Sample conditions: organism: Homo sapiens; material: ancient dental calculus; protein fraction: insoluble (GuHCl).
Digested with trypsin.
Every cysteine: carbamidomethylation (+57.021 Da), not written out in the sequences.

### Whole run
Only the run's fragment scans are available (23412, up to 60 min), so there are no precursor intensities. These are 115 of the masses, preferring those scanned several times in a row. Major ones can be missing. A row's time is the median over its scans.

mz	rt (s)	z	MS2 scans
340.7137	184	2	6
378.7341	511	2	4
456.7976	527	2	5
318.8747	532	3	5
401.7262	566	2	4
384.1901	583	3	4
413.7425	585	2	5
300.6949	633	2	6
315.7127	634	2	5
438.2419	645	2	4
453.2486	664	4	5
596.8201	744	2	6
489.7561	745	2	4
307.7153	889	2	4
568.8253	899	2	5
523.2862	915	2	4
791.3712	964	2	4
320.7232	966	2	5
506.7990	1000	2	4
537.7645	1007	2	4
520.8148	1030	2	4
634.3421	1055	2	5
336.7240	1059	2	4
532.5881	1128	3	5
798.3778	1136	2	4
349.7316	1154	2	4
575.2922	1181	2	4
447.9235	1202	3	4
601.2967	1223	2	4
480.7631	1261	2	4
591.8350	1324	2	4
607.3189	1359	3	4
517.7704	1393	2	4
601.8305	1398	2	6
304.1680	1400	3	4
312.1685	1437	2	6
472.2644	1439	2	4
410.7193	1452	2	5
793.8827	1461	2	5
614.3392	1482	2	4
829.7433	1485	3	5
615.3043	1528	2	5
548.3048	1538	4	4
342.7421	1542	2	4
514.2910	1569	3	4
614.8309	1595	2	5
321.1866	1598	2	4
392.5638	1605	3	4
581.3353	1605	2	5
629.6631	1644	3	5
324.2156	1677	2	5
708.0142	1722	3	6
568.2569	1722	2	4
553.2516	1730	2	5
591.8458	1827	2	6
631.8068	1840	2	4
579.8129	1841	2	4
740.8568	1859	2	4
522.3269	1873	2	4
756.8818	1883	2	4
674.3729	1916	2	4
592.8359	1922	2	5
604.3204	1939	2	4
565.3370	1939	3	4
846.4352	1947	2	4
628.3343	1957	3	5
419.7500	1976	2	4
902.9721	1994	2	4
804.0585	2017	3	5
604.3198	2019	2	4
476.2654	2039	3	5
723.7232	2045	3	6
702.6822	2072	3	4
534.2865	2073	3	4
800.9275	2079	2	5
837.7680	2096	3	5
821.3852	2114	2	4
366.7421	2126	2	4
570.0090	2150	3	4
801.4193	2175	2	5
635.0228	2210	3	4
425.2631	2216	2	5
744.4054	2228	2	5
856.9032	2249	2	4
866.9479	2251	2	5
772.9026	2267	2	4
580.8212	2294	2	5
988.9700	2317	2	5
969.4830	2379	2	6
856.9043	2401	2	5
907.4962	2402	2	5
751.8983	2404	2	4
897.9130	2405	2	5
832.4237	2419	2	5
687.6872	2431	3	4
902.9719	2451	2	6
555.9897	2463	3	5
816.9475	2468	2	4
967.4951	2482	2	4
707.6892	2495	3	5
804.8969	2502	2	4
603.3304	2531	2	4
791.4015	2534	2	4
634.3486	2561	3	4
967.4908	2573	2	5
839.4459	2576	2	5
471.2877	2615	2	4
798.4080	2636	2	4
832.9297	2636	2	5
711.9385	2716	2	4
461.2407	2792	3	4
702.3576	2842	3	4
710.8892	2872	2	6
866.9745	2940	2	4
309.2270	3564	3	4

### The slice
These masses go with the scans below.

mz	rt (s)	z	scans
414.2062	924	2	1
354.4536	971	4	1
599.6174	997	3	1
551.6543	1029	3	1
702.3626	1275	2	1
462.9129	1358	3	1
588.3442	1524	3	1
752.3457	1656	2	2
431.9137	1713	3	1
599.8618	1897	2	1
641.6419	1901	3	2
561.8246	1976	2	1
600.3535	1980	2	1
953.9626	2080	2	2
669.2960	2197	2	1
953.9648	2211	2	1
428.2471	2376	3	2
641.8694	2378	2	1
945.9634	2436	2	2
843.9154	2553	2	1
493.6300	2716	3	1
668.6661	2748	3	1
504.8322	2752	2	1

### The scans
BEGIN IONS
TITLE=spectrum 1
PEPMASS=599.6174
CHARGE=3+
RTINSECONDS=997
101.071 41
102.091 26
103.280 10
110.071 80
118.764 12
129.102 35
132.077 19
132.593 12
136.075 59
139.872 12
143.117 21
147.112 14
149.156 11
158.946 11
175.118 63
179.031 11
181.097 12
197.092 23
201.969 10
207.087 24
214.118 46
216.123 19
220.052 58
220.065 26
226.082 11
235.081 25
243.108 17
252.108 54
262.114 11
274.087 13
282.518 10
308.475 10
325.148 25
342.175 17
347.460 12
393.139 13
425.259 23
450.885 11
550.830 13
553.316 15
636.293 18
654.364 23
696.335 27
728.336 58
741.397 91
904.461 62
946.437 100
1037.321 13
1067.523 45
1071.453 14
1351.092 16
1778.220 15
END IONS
Peptide candidates:
1) VNQPSGM(+15.99)YYSTQHLR, probability 0.99
Peak labels: y(6) = 741.40, imm. H = 110.07, y(1) = 175.12, y(7) = 904.46, imm. Y = 136.08, y(12)^2 = 728.34, b(2) = 214.12, y(8) = 1067.52, imm. Q = 101.07, y(12)-CH4SO^2 = 696.34, b(3)-NH3 = 325.15, y(5) = 654.36, b(2)-NH3 = 197.09, y(3) = 425.26, y(10)^2 = 636.29, internal-NQ = 243.11, b(3) = 342.18, y(4) = 553.32

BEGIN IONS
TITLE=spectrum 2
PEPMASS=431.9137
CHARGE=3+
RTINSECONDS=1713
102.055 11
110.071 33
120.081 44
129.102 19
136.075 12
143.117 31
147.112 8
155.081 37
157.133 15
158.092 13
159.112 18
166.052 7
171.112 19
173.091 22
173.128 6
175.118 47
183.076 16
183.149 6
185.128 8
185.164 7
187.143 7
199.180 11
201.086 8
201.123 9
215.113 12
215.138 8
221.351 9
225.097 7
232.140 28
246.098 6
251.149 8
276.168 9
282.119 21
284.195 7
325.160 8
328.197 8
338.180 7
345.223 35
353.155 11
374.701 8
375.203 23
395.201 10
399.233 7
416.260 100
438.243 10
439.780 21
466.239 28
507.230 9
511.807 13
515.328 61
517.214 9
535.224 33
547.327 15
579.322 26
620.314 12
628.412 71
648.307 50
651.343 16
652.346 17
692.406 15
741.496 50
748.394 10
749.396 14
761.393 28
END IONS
Peptide candidates:
1) EAAGSHLLVALGR, probability 0.99
Peak labels: y(4) = 416.26, y(6) = 628.41, y(5) = 515.33, y(7) = 741.50, b(7)-H2O = 648.31, y(1) = 175.12, y(3) = 345.22, imm. H = 110.07, b(6)-H2O = 535.22, internal-VA-CO = 143.12, b(8)-H2O = 761.39, y(2) = 232.14, a(2) = 173.09, y(8)^2 = 439.78, internal-GSH = 282.12, internal-VA = 171.11, b(2)-H2O = 183.08, y(11)^2 = 547.33, internal-AL-CO = 157.13, y(1)-NH3 = 158.09, y(10)^2 = 511.81, y(2)-NH3 = 215.11, a(1) = 102.06, internal-AGSH = 353.16, internal-GSHL = 395.20, internal-HL = 251.15, internal-AL = 185.13, y(3)-NH3 = 328.20, b(2) = 201.09, internal-SH = 225.10, internal-SHL = 338.18, internal-LVA = 284.20, y(4)-NH3 = 399.23

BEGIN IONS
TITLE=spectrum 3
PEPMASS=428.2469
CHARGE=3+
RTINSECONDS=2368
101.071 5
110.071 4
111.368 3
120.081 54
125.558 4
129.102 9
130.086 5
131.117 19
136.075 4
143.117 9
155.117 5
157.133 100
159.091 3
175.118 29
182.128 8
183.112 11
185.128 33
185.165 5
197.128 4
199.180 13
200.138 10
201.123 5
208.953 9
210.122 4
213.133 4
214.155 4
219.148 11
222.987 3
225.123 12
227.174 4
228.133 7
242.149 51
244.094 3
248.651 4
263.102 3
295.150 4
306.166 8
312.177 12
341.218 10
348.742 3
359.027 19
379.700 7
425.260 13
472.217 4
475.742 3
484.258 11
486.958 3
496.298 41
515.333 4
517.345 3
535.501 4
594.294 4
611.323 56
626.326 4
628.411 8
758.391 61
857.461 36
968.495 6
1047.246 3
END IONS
Peptide candidates:
1) AILQVFDAIHR, probability 0.99
Peak labels: a(2) = 157.13, y(6) = 758.39, y(5) = 611.32, imm. F = 120.08, internal-LQ = 242.15, y(4) = 496.30, y(7) = 857.46, b(2) = 185.13, y(1) = 175.12, y(3) = 425.26, internal-IL-CO = 199.18, y(2) = 312.18, y(8)-H2O^2 = 484.26, internal-QV-CO = 200.14, internal-LQV = 341.22, y(5)^2 = 306.17, y(6)^2 = 379.70, internal-QV = 228.13, y(8)-NH3 = 968.50, imm. Q = 101.07, y(5)-NH3 = 594.29, y(3)^2 = 213.13, y(2)-NH3 = 295.15, internal-IL = 227.17, imm. H = 110.07, internal-LQ-CO = 214.16, y(4)^2 = 248.65, internal-FD = 263.10

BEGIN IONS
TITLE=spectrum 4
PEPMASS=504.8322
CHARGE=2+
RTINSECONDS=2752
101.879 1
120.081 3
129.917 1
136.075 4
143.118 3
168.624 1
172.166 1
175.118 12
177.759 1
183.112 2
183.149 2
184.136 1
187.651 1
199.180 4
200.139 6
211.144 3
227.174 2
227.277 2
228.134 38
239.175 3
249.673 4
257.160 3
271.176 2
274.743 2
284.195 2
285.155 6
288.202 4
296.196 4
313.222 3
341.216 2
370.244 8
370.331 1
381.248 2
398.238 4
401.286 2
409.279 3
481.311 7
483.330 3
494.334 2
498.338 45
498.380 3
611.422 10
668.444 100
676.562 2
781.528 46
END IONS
Peptide candidates:
1) GGILGLPLIR, probability 0.99
Peak labels: y(6) = 668.44, y(7) = 781.53, y(4) = 498.34, b(3) = 228.13, y(1) = 175.12, y(5) = 611.42, a(5) = 370.24, y(4)-NH3 = 481.31, a(3) = 200.14, b(5) = 398.24, y(2) = 288.20, internal-IL-CO = 199.18, internal-LP = 211.14, a(4) = 313.22, internal-LGLP = 381.25, internal-GIL = 284.20, y(2)-NH3 = 271.18, internal-IL = 227.17, y(3) = 401.29, internal-LP-CO = 183.15, b(4) = 341.22

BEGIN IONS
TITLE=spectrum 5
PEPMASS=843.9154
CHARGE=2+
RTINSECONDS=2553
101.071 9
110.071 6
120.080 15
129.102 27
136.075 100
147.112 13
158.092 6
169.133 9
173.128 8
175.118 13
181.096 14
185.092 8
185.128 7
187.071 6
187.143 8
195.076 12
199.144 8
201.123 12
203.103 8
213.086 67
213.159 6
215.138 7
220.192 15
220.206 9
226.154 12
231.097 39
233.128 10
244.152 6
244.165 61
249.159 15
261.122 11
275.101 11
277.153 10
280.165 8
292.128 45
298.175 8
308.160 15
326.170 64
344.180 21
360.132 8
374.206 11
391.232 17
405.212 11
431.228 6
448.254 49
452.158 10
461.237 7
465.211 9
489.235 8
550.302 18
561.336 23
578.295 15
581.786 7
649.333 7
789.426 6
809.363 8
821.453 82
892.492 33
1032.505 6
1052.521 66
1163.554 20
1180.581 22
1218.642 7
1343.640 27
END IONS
Peptide candidates:
1) ETIYQCAPYIGFPK, probability 0.99
Peak labels: imm. Y = 136.08, y(7) = 821.45, b(2)-H2O = 213.09, y(9) = 1052.52, b(3)-H2O = 326.17, y(2) = 244.17, y(4) = 448.25, internal-YQ = 292.13, b(2) = 231.10, y(8) = 892.49, y(11) = 1343.64, y(1)-H2O = 129.10, y(5) = 561.34, y(10) = 1180.58, b(3) = 344.18, y(10)-NH3 = 1163.55, y(3) = 391.23, imm. F = 120.08, internal-IY-CO = 249.16, internal-PYIGF = 578.30, y(1) = 147.11, y(2)-H2O = 226.15, internal-PY = 261.12, internal-IYQ = 405.21, y(3)-NH3 = 374.21, internal-IY = 277.15, internal-PY-CO = 233.13, internal-YQC = 452.16, imm. Q = 101.07, b(4)-H2O = 489.24, internal-QCA = 360.13, internal-TI-CO = 187.14, a(2) = 203.10, internal-TI = 215.14, y(4)-NH3 = 431.23

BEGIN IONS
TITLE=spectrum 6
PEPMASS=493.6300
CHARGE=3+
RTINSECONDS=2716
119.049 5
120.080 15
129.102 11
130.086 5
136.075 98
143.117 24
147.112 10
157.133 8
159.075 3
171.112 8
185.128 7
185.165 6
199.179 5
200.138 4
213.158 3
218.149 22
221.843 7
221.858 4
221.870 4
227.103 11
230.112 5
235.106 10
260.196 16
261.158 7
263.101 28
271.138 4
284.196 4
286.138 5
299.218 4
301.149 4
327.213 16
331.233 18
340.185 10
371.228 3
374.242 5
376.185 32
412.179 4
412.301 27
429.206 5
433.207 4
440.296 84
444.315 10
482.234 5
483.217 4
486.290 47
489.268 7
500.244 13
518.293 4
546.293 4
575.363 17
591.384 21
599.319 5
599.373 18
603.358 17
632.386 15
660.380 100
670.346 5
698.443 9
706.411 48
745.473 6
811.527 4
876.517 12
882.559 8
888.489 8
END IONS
Peptide candidates:
1) RVALYGIDFLIAK, probability 0.99
Peak labels: b(6) = 660.38, imm. Y = 136.08, b(4) = 440.30, y(6) = 706.41, internal-IDF = 376.19, internal-DF = 263.10, a(4) = 412.30, internal-VA-CO = 143.12, y(2) = 218.15, y(5) = 591.38, y(3) = 331.23, b(5) = 603.36, a(5) = 575.36, b(3) = 327.21, a(6) = 632.39, b(2)-NH3^2 = 120.08, y(8) = 876.52, y(1)-H2O = 129.10, y(4) = 444.32, internal-DF-CO = 235.11, y(1) = 147.11, b(8) = 888.49, internal-VA = 171.11, internal-AL-CO = 157.13, internal-AL = 185.13, internal-FL = 261.16, internal-IDFL = 489.27, internal-GID = 286.14, y(1)-NH3 = 130.09, internal-FLI = 374.24, internal-VAL = 284.20, a(3) = 299.22, y(2)-H2O = 200.14, internal-GIDF = 433.21
Likely also present: TGAAQAVALVIPELK/3 at m/z 494.30, with b(2) = 159.08, b(3) = 230.11, y(2) = 260.20, b(4) = 301.15, b(5) = 429.21, y(4) = 486.29, b(6) = 500.24, y(5) = 599.37, b(8) = 670.35, y(6) = 698.44, y(7) = 811.53, y(8) = 882.56

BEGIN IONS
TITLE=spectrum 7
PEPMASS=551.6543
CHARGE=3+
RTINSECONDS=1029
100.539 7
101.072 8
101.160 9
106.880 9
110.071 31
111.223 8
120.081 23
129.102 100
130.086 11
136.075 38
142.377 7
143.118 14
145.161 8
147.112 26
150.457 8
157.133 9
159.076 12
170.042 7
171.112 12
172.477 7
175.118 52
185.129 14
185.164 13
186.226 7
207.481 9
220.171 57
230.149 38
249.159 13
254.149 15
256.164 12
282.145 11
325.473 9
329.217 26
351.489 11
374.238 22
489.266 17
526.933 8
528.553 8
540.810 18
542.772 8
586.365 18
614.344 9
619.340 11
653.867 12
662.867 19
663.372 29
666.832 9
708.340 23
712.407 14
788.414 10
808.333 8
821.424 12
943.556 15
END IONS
Peptide candidates:
1) TKVPFHNVIKDAGVK, probability 0.99
Peak labels: y(1)-H2O = 129.10, b(2) = 230.15, imm. H = 110.07, y(12)^2 isotope = 663.37, y(1) = 147.11, b(3) = 329.22, imm. F = 120.08, y(4) = 374.24, y(12)^2 = 662.87, y(10)^2 = 540.81, y(5) = 489.27, y(9) = 943.56, y(13)^2 = 712.41, y(12)-H2O^2 = 653.87, y(1)-NH3 = 130.09, y(11)^2 = 614.34

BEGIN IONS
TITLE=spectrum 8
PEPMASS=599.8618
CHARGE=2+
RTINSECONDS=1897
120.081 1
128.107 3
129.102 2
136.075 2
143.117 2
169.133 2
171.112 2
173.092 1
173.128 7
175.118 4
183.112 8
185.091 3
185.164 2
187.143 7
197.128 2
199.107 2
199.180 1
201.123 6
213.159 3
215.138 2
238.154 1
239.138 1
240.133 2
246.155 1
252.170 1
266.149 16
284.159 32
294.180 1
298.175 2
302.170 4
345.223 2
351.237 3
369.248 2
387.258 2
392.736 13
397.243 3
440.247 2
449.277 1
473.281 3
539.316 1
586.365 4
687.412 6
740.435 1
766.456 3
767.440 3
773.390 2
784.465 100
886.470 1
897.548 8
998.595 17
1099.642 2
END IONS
Peptide candidates:
1) VTTLPTLQVAR, probability 0.99
Peak labels: y(7) = 784.47, b(3)-H2O = 284.16, y(9) = 998.60, y(7)^2 = 392.74, b(2)-H2O = 183.11, y(8) = 897.55, a(2) = 173.13, internal-TL-CO = 187.14, b(2) = 201.12, y(6) = 687.41, y(1) = 175.12, y(5) = 586.37, b(3) = 302.17, b(4)-H2O = 397.24, y(7)-NH3 = 767.44, y(4) = 473.28, y(7)-H2O = 766.46, y(10) = 1099.64, internal-VA-CO = 143.12, internal-PTLQ = 440.25, internal-TL = 215.14, y(3) = 345.22, internal-VA = 171.11, internal-TL-H2O = 197.13, internal-PT = 199.11, internal-PTLQV = 539.32, y(2) = 246.16, y(8)^2 = 449.28

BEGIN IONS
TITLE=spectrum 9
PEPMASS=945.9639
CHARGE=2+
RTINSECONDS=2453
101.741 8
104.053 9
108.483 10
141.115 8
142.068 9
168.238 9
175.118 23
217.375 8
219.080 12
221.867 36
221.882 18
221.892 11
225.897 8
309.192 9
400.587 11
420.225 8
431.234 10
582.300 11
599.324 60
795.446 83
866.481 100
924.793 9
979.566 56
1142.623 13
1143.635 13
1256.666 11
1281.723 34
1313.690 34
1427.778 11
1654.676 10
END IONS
Peptide candidates:
1) MSDMLGNYIAPVPAQQR, probability 0.99
Peak labels: y(8) = 866.48, y(7) = 795.45, y(5) = 599.32, y(9) = 979.57, y(12) = 1313.69, y(1) = 175.12, y(10) isotope = 1143.64, y(10) = 1142.62, b(2) = 219.08, y(5)-NH3 = 582.30, y(11) = 1256.67, y(3) = 431.23, imm. M = 104.05

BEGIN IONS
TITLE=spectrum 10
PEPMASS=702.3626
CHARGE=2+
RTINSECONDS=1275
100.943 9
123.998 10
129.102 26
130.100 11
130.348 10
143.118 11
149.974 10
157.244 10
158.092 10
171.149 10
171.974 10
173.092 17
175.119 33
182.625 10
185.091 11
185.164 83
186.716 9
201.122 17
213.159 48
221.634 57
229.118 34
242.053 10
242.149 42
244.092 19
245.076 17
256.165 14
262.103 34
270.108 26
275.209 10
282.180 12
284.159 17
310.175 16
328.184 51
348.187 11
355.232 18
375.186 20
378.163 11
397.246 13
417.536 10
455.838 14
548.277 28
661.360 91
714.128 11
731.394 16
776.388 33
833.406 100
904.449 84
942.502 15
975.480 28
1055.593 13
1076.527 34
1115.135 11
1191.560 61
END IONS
Peptide candidates:
1) VIDTAAGDLGSSAAR, probability 0.99
Peak labels: y(9) = 833.41, y(7) = 661.36, y(10) = 904.45, a(2) = 185.16, y(13) = 1191.56, b(3) = 328.18, b(2) = 213.16, internal-ID = 229.12, y(12) = 1076.53, y(1) = 175.12, y(8) = 776.39, y(6) = 548.28, y(11) = 975.48, internal-AGD = 244.09, internal-TA = 173.09, internal-ID-CO = 201.12, b(3)-H2O = 310.18, y(1)-NH3 = 158.09

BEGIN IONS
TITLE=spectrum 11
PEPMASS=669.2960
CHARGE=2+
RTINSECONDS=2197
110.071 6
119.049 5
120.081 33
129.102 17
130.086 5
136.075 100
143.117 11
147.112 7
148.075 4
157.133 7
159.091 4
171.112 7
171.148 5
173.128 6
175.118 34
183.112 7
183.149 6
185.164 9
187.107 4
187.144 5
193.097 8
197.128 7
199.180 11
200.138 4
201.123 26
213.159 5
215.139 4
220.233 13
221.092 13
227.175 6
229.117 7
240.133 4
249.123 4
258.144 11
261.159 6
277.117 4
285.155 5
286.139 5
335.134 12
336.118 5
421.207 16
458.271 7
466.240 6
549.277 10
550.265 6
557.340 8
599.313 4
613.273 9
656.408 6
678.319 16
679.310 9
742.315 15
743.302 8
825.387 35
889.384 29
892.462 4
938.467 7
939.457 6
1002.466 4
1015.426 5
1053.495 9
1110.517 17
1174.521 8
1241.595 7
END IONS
Peptide candidates:
1) YGN(+0.98)LFEM(+15.99)YQR, probability 0.99
Peak labels: imm. Y = 136.08, y(6)-CH4SO = 825.39, y(1) = 175.12, imm. F = 120.08, y(6) = 889.38, y(9)-CH4SO = 1110.52, y(5)-CH4SO = 678.32, y(5) = 742.32, b(2) = 221.09, y(4)-CH4SO = 549.28, y(8)-CH4SO = 1053.50, y(4) = 613.27, a(2) = 193.10, y(9) = 1174.52, y(7)-CH4SO = 938.47, y(3) = 466.24, b(3) = 336.12, internal-GN(+0.98)L = 286.14, y(7) = 1002.47

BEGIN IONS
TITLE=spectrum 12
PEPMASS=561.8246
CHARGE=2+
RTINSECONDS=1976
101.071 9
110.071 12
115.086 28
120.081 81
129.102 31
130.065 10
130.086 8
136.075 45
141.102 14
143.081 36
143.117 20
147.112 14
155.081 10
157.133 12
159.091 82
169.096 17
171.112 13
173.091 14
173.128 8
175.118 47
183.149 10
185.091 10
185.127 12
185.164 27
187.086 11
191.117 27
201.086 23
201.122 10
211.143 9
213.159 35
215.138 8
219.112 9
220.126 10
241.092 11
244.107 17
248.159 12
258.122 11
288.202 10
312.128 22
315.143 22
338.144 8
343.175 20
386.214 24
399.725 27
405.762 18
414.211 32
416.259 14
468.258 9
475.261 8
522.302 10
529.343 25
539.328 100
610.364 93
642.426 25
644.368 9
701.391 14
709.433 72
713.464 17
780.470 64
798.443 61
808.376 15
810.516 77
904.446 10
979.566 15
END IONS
Peptide candidates:
1) VGWAVAPPAVR, probability 0.99
Peak labels: y(5) = 539.33, y(6) = 610.36, imm. W = 159.09, y(7) = 709.43, y(8) = 780.47, y(1) = 175.12, b(4) = 414.21, a(2) = 129.10, a(4) = 386.21, internal-GWA = 315.14, b(3) = 343.18, y(5)-NH3 = 522.30, y(9)-NH3^2 = 475.26

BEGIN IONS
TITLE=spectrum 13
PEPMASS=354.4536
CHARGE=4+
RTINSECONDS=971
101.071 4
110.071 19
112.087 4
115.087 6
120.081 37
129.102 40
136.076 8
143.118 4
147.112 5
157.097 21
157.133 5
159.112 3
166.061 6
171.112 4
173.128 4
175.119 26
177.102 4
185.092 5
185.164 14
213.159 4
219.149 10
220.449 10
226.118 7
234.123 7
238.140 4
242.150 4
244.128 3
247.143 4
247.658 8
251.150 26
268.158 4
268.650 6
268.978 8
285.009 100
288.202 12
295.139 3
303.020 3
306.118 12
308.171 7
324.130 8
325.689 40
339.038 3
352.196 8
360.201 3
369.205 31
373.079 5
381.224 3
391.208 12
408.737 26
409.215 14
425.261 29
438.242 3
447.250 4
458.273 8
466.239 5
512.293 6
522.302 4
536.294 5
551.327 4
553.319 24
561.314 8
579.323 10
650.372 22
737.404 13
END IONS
Peptide candidates:
1) IHTGLGVSPQHLR, probability 0.99
Peak labels: internal-GV-CO = 129.10, y(5)^2 = 325.69, y(6)^2 = 369.21, y(3) = 425.26, y(1) = 175.12, b(2) = 251.15, y(4) = 553.32, y(5) = 650.37, internal-GV = 157.10, imm. H = 110.07, b(4) = 409.22, y(6) = 737.40, b(4)-H2O = 391.21, y(2) = 288.20, b(6) = 579.32, b(6)-H2O = 561.31, b(3) = 352.20, internal-PQ = 226.12, y(4)-NH3^2 = 268.65, y(4)-NH3 = 536.29, internal-SP = 185.09, y(8)^2 = 447.25, a(6) = 551.33, internal-GL = 171.11, imm. Q = 101.07, imm. R-NH3 = 112.09, b(5) = 522.30, internal-GL-CO = 143.12, a(4) = 381.22, y(8)-H2O^2 = 438.24, internal-GVS = 244.13, y(6)-H2O^2 = 360.20

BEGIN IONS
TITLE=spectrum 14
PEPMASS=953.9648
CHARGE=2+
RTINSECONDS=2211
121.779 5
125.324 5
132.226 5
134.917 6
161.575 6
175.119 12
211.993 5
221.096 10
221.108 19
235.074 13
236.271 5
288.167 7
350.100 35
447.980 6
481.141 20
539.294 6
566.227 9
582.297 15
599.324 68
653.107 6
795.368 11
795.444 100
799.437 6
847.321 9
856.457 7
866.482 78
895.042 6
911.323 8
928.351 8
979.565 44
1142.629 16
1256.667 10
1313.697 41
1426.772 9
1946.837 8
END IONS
Relative to scan 9, this peptide measures about 16.00 Da heavier. Shared peaks include scan 9's y(1), y(5), y(7), y(8), y(9), y(10), y(11) and y(12). Shifted by that mass: scan 9's b(2) to 235.07.
Peptide candidates:
1) M(+15.99)SDMLGNYIAPVPAQQR, probability 0.99
Peak labels: y(7) = 795.44, y(8) = 866.48, y(5) = 599.32, y(9) = 979.57, y(12) = 1313.70, b(3) = 350.10, b(4) = 481.14, y(10) = 1142.63, y(5)-NH3 = 582.30, b(2) = 235.07, y(1) = 175.12, y(11) = 1256.67, y(13) = 1426.77, b(8)-NH3 = 911.32, b(8) = 928.35

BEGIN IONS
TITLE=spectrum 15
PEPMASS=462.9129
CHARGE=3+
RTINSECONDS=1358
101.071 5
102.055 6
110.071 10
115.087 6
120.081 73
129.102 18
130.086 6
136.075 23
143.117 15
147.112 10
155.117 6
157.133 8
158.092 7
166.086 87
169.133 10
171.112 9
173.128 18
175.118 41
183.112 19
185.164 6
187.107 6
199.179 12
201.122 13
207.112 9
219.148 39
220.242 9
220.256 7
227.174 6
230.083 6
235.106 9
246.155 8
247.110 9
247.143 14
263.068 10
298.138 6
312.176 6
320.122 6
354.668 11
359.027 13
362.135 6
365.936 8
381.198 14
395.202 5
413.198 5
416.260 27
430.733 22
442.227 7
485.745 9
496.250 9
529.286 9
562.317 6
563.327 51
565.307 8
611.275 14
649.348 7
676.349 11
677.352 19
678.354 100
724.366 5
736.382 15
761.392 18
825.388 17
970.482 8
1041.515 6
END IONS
Peptide candidates:
1) VFVASFSSHIHR, probability 0.99
Peak labels: imm. F = 120.08, y(1) = 175.12, a(2) = 219.15, y(6) = 736.38, b(2) = 247.14, imm. H = 110.07, y(8)^2 = 485.75, y(8) = 970.48, y(1)-NH3 = 158.09, y(7)^2 = 442.23, y(5) = 649.35, y(9) = 1041.52, y(2) = 312.18, y(4) = 562.32

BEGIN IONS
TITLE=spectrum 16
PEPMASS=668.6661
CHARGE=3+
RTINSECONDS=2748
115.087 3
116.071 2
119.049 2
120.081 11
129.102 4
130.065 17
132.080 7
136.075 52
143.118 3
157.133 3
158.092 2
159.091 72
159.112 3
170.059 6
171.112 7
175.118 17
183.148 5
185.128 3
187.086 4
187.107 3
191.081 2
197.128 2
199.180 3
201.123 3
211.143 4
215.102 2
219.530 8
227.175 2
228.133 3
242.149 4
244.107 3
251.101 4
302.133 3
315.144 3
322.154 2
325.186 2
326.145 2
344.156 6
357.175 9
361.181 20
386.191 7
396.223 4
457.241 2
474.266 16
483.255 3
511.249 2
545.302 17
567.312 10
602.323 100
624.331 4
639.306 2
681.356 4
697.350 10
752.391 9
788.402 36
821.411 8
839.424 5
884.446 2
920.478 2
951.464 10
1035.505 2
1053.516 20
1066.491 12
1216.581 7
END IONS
Peptide candidates:
1) IGADPLGGASVDYWGAIGER, probability 0.99
Peak labels: y(6) = 602.32, imm. W = 159.09, imm. Y = 136.08, y(7) = 788.40, y(3) = 361.18, b(12) = 1053.52, y(5) = 545.30, y(1) = 175.12, y(4) = 474.27, y(9) = 1066.49, y(8) = 951.46, b(6) = 567.31, b(4) = 357.18, b(9) = 752.39, b(10)-H2O = 821.41, y(7)-NH3^2 = 386.19, b(13) = 1216.58, b(2) = 171.11, y(3)-NH3 = 344.16, internal-PL-CO = 183.15, b(10) = 839.42, internal-PL = 211.14, b(8) = 681.36, b(7) = 624.33, b(3) = 242.15, internal-PLGGA = 396.22, a(2) = 143.12, internal-AI-CO = 157.13, internal-SVD = 302.13, internal-WG = 244.11, internal-LGG = 228.13, internal-PLGGAS = 483.26, internal-SV = 187.11, internal-WGA = 315.14, internal-AI = 185.13, internal-SV-CO = 159.11, internal-VD = 215.10, b(11)-H2O = 920.48, y(1)-NH3 = 158.09, internal-PLGG = 325.19, b(12)-H2O = 1035.51, y(4)-NH3 = 457.24

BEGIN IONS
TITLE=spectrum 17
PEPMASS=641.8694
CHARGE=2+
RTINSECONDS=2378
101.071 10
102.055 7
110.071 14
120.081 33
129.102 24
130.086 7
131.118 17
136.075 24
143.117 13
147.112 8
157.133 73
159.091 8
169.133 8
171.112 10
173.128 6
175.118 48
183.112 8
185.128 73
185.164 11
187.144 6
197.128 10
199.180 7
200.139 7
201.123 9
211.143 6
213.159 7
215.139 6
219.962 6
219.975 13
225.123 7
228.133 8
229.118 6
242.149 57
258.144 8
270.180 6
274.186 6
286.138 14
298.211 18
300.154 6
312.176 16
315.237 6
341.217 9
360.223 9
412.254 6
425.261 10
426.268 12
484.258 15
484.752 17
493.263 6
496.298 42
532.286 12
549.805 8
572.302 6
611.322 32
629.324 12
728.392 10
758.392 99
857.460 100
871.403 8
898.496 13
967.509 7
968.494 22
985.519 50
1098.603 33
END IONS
The same neutral mass as scan 3, at another charge and at about the same time. Recurring here: that scan's b(2), y(1), y(2), y(3), y(4), y(5), y(6) and y(7).
Peptide candidates:
1) AILQVFDAIHR, probability 0.99
Peak labels: y(7) = 857.46, y(6) = 758.39, a(2) = 157.13, b(2) = 185.13, internal-LQ = 242.15, y(8) = 985.52, y(1) = 175.12, y(4) = 496.30, y(9) = 1098.60, imm. F = 120.08, y(5) = 611.32, y(8)-NH3 = 968.49, b(3) = 298.21, y(8)-NH3^2 = 484.75, y(2) = 312.18, y(8)-H2O^2 = 484.26, imm. H = 110.07, b(4) = 426.27, imm. Q = 101.07, y(3) = 425.26, internal-LQV = 341.22, internal-QV = 228.13, y(9)^2 = 549.81, y(8)-H2O = 967.51, internal-QV-CO = 200.14, y(8)^2 = 493.26, internal-DAI = 300.15

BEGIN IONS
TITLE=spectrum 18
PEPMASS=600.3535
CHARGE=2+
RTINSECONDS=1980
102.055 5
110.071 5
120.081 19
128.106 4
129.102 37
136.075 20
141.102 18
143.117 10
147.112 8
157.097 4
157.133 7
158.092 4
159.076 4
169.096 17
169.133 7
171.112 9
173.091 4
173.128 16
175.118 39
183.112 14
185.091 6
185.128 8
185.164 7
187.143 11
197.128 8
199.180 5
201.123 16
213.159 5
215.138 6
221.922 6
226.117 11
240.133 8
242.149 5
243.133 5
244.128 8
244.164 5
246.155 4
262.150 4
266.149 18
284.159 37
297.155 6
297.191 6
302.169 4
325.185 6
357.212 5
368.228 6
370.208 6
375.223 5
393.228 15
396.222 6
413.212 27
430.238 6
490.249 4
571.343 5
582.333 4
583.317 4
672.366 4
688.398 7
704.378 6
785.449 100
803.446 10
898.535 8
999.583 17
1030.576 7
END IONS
Relative to scan 8, the neutral mass is about 0.98 Da heavier. Shared peaks include that scan's b(2), b(3), y(1) and y(2). Shifted by that mass, divided by the ion's charge: scan 8's y(6) to 688.40, y(7) to 785.45, y(7)^2 to 393.23, y(8) to 898.54, y(9) to 999.58.
Peptide candidates:
1) VTTLPTLQ(+0.98)VAR, probability 0.95
Peak labels: y(7) = 785.45, y(1) = 175.12, b(3)-H2O = 284.16, y(9) = 999.58, b(2) = 201.12, a(2) = 173.13, y(7)^2 = 393.23, b(2)-H2O = 183.11, y(8) = 898.54, y(6) = 688.40, b(3) = 302.17, y(2) = 246.16, y(1)-NH3 = 158.09

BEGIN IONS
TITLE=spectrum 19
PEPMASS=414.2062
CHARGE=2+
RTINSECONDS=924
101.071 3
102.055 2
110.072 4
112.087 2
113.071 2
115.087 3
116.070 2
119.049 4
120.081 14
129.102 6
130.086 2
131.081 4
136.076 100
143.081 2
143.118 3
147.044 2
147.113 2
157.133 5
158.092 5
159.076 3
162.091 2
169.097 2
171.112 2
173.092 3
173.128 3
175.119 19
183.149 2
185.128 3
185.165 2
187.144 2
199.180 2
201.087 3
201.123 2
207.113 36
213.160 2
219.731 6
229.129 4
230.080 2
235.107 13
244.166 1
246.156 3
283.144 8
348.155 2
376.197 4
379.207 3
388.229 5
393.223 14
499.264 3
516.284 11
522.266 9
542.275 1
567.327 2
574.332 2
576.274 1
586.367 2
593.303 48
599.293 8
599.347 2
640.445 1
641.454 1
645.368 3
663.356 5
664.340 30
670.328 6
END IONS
Peptide candidates:
1) YAAEFAR, probability 0.95
Peak labels: imm. Y = 136.08, y(5) = 593.30, a(2) = 207.11, y(6) = 664.34, y(1) = 175.12, imm. F = 120.08, y(3) = 393.22, b(2) = 235.11, y(4) = 522.27, y(1)-NH3 = 158.09, y(3)-NH3 = 376.20, y(2)-NH3 = 229.13, internal-AA-CO = 115.09, internal-AE = 201.09, y(2) = 246.16, internal-AE-CO = 173.09, imm. R-NH3 = 112.09, internal-AA = 143.08, internal-AEF = 348.16, imm. E = 102.06, y(5)-NH3 = 576.27

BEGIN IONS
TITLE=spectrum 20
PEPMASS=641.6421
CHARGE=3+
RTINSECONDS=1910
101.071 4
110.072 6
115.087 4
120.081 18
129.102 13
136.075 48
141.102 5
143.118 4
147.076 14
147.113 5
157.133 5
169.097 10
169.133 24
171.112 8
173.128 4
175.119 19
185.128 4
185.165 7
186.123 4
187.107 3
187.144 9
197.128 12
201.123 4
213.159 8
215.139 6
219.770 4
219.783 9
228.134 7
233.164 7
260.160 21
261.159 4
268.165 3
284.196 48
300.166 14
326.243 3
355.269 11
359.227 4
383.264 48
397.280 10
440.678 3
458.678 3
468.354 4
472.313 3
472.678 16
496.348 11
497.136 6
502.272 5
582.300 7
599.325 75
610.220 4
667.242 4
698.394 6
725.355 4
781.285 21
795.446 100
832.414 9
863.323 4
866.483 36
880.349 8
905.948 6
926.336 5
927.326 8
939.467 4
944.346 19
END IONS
Relative to scan 14, the neutral mass is about 15.99 Da heavier. Recurring here: that scan's y(1), y(5), y(7) and y(8). Shifted by that mass: scan 14's b(4) to 497.14, b(8) to 944.35.
Peptide candidates:
1) M(+15.99)SDM(+15.99)LGNYIAPVPAQQR, probability 0.99
Peak labels: y(7) = 795.45, y(5) = 599.33, imm. Y = 136.08, y(8) = 866.48, internal-PV-CO = 169.13, b(7) = 781.29, y(1) = 175.12, b(8) = 944.35, y(5)^2 = 300.17, internal-PV = 197.13, internal-AP = 169.10, b(8)-CH4SO = 880.35, b(8)-NH3 = 927.33, internal-LG = 171.11, y(5)-NH3 = 582.30, y(6) = 698.39, b(4) = 497.14, b(8)-H2O = 926.34, internal-IA-CO = 157.13, internal-AP-CO = 141.10, y(4) = 502.27, internal-LG-CO = 143.12, internal-IA = 185.13, b(6) = 667.24, b(5) = 610.22, imm. Q = 101.07, internal-APV = 268.17

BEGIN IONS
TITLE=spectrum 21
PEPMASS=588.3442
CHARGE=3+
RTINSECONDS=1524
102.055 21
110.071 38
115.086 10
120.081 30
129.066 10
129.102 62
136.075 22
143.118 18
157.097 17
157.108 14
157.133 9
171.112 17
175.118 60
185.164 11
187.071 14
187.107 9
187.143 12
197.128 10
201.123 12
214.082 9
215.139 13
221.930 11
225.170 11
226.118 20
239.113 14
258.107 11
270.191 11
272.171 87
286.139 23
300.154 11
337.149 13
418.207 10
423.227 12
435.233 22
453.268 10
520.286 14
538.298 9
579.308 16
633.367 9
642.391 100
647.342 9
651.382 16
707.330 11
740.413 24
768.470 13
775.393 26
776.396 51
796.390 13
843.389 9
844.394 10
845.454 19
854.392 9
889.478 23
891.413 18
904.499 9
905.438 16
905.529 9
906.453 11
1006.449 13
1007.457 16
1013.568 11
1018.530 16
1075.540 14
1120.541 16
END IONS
Peptide candidates:
1) HTLSVLVENKPGVLTR, probability 0.90
Peak labels: y(6) = 642.39, y(1) = 175.12, imm. H = 110.07, imm. E = 102.06, b(6) = 651.38, b(5)-H2O = 520.29, b(2) = 239.11, y(1)-H2O = 157.11, y(9) = 1013.57, b(5) = 538.30, b(6)-H2O = 633.37

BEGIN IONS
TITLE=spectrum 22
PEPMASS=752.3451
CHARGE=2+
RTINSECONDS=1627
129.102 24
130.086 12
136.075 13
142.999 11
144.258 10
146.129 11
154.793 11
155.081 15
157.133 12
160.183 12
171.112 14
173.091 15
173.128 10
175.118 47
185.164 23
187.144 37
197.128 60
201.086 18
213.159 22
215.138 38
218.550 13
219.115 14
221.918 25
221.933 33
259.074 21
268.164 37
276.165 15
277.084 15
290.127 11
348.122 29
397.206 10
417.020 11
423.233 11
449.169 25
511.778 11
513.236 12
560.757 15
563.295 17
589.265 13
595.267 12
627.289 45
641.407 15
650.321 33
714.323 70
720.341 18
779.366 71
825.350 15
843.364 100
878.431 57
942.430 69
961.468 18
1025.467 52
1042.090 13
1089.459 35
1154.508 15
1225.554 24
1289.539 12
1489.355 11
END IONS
Peptide candidates:
1) LTSEMVESGM(+15.99)FTR, probability 0.99
Peak labels: y(7) = 843.36, y(7)-CH4SO = 779.37, y(6) = 714.32, y(8) = 942.43, b(2)-H2O = 197.13, y(8)-CH4SO = 878.43, y(1) = 175.12, y(5) = 627.29, b(2) = 215.14, a(2) = 187.14, y(6)-CH4SO = 650.32, internal-SEM = 348.12, internal-TSEM = 449.17, parent-CH4SO^2 = 720.34, y(7)-H2O = 825.35, y(2) = 276.17, y(11) = 1289.54, y(3) = 423.23

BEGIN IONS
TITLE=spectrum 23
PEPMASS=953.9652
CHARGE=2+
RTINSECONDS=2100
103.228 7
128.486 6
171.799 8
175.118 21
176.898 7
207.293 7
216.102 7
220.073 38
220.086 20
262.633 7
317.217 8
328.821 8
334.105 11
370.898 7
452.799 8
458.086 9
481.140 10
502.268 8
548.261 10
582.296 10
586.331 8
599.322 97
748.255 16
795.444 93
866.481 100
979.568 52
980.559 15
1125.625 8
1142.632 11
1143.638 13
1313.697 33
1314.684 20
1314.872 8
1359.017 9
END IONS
The same precursor as scan 14, but 2 min earlier. A modification may sit on another residue here, which would move the fragments between the two sites. Shared peaks include scan 14's b(4), y(1), y(5), y(7), y(8), y(9), y(10) and y(12).
Peptide candidates:
1) MSDM(+15.99)LGNYIAPVPAQQR, probability 0.95
Peak labels: y(8) = 866.48, y(5) = 599.32, y(7) = 795.44, y(9) = 979.57, y(12) = 1313.70, y(1) = 175.12, b(7)-NH3 = 748.26, y(10) isotope = 1143.64, b(3) = 334.11, y(10) = 1142.63, y(5)-NH3 = 582.30, b(4) = 481.14, y(4) = 502.27

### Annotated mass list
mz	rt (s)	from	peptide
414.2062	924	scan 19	YAAEFAR
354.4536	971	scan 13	IHTGLGVSPQHLR
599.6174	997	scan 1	VNQPSGM(+15.99)YYSTQHLR
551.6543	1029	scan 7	TKVPFHNVIKDAGVK
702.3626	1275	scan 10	VIDTAAGDLGSSAAR
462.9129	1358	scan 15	VFVASFSSHIHR
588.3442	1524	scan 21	HTLSVLVENKPGVLTR
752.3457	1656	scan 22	LTSEMVESGM(+15.99)FTR
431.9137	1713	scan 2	EAAGSHLLVALGR
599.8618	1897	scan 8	VTTLPTLQVAR
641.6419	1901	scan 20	M(+15.99)SDM(+15.99)LGNYIAPVPAQQR
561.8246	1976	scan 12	VGWAVAPPAVR
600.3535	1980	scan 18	VTTLPTLQ(+0.98)VAR
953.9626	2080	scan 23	MSDM(+15.99)LGNYIAPVPAQQR
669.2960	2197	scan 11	YGN(+0.98)LFEM(+15.99)YQR
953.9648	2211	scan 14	M(+15.99)SDMLGNYIAPVPAQQR
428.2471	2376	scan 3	AILQVFDAIHR
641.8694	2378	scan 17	AILQVFDAIHR
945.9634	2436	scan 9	MSDMLGNYIAPVPAQQR
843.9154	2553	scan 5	ETIYQCAPYIGFPK
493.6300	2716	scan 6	RVALYGIDFLIAK
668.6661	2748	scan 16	IGADPLGGASVDYWGAIGER
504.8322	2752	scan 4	GGILGLPLIR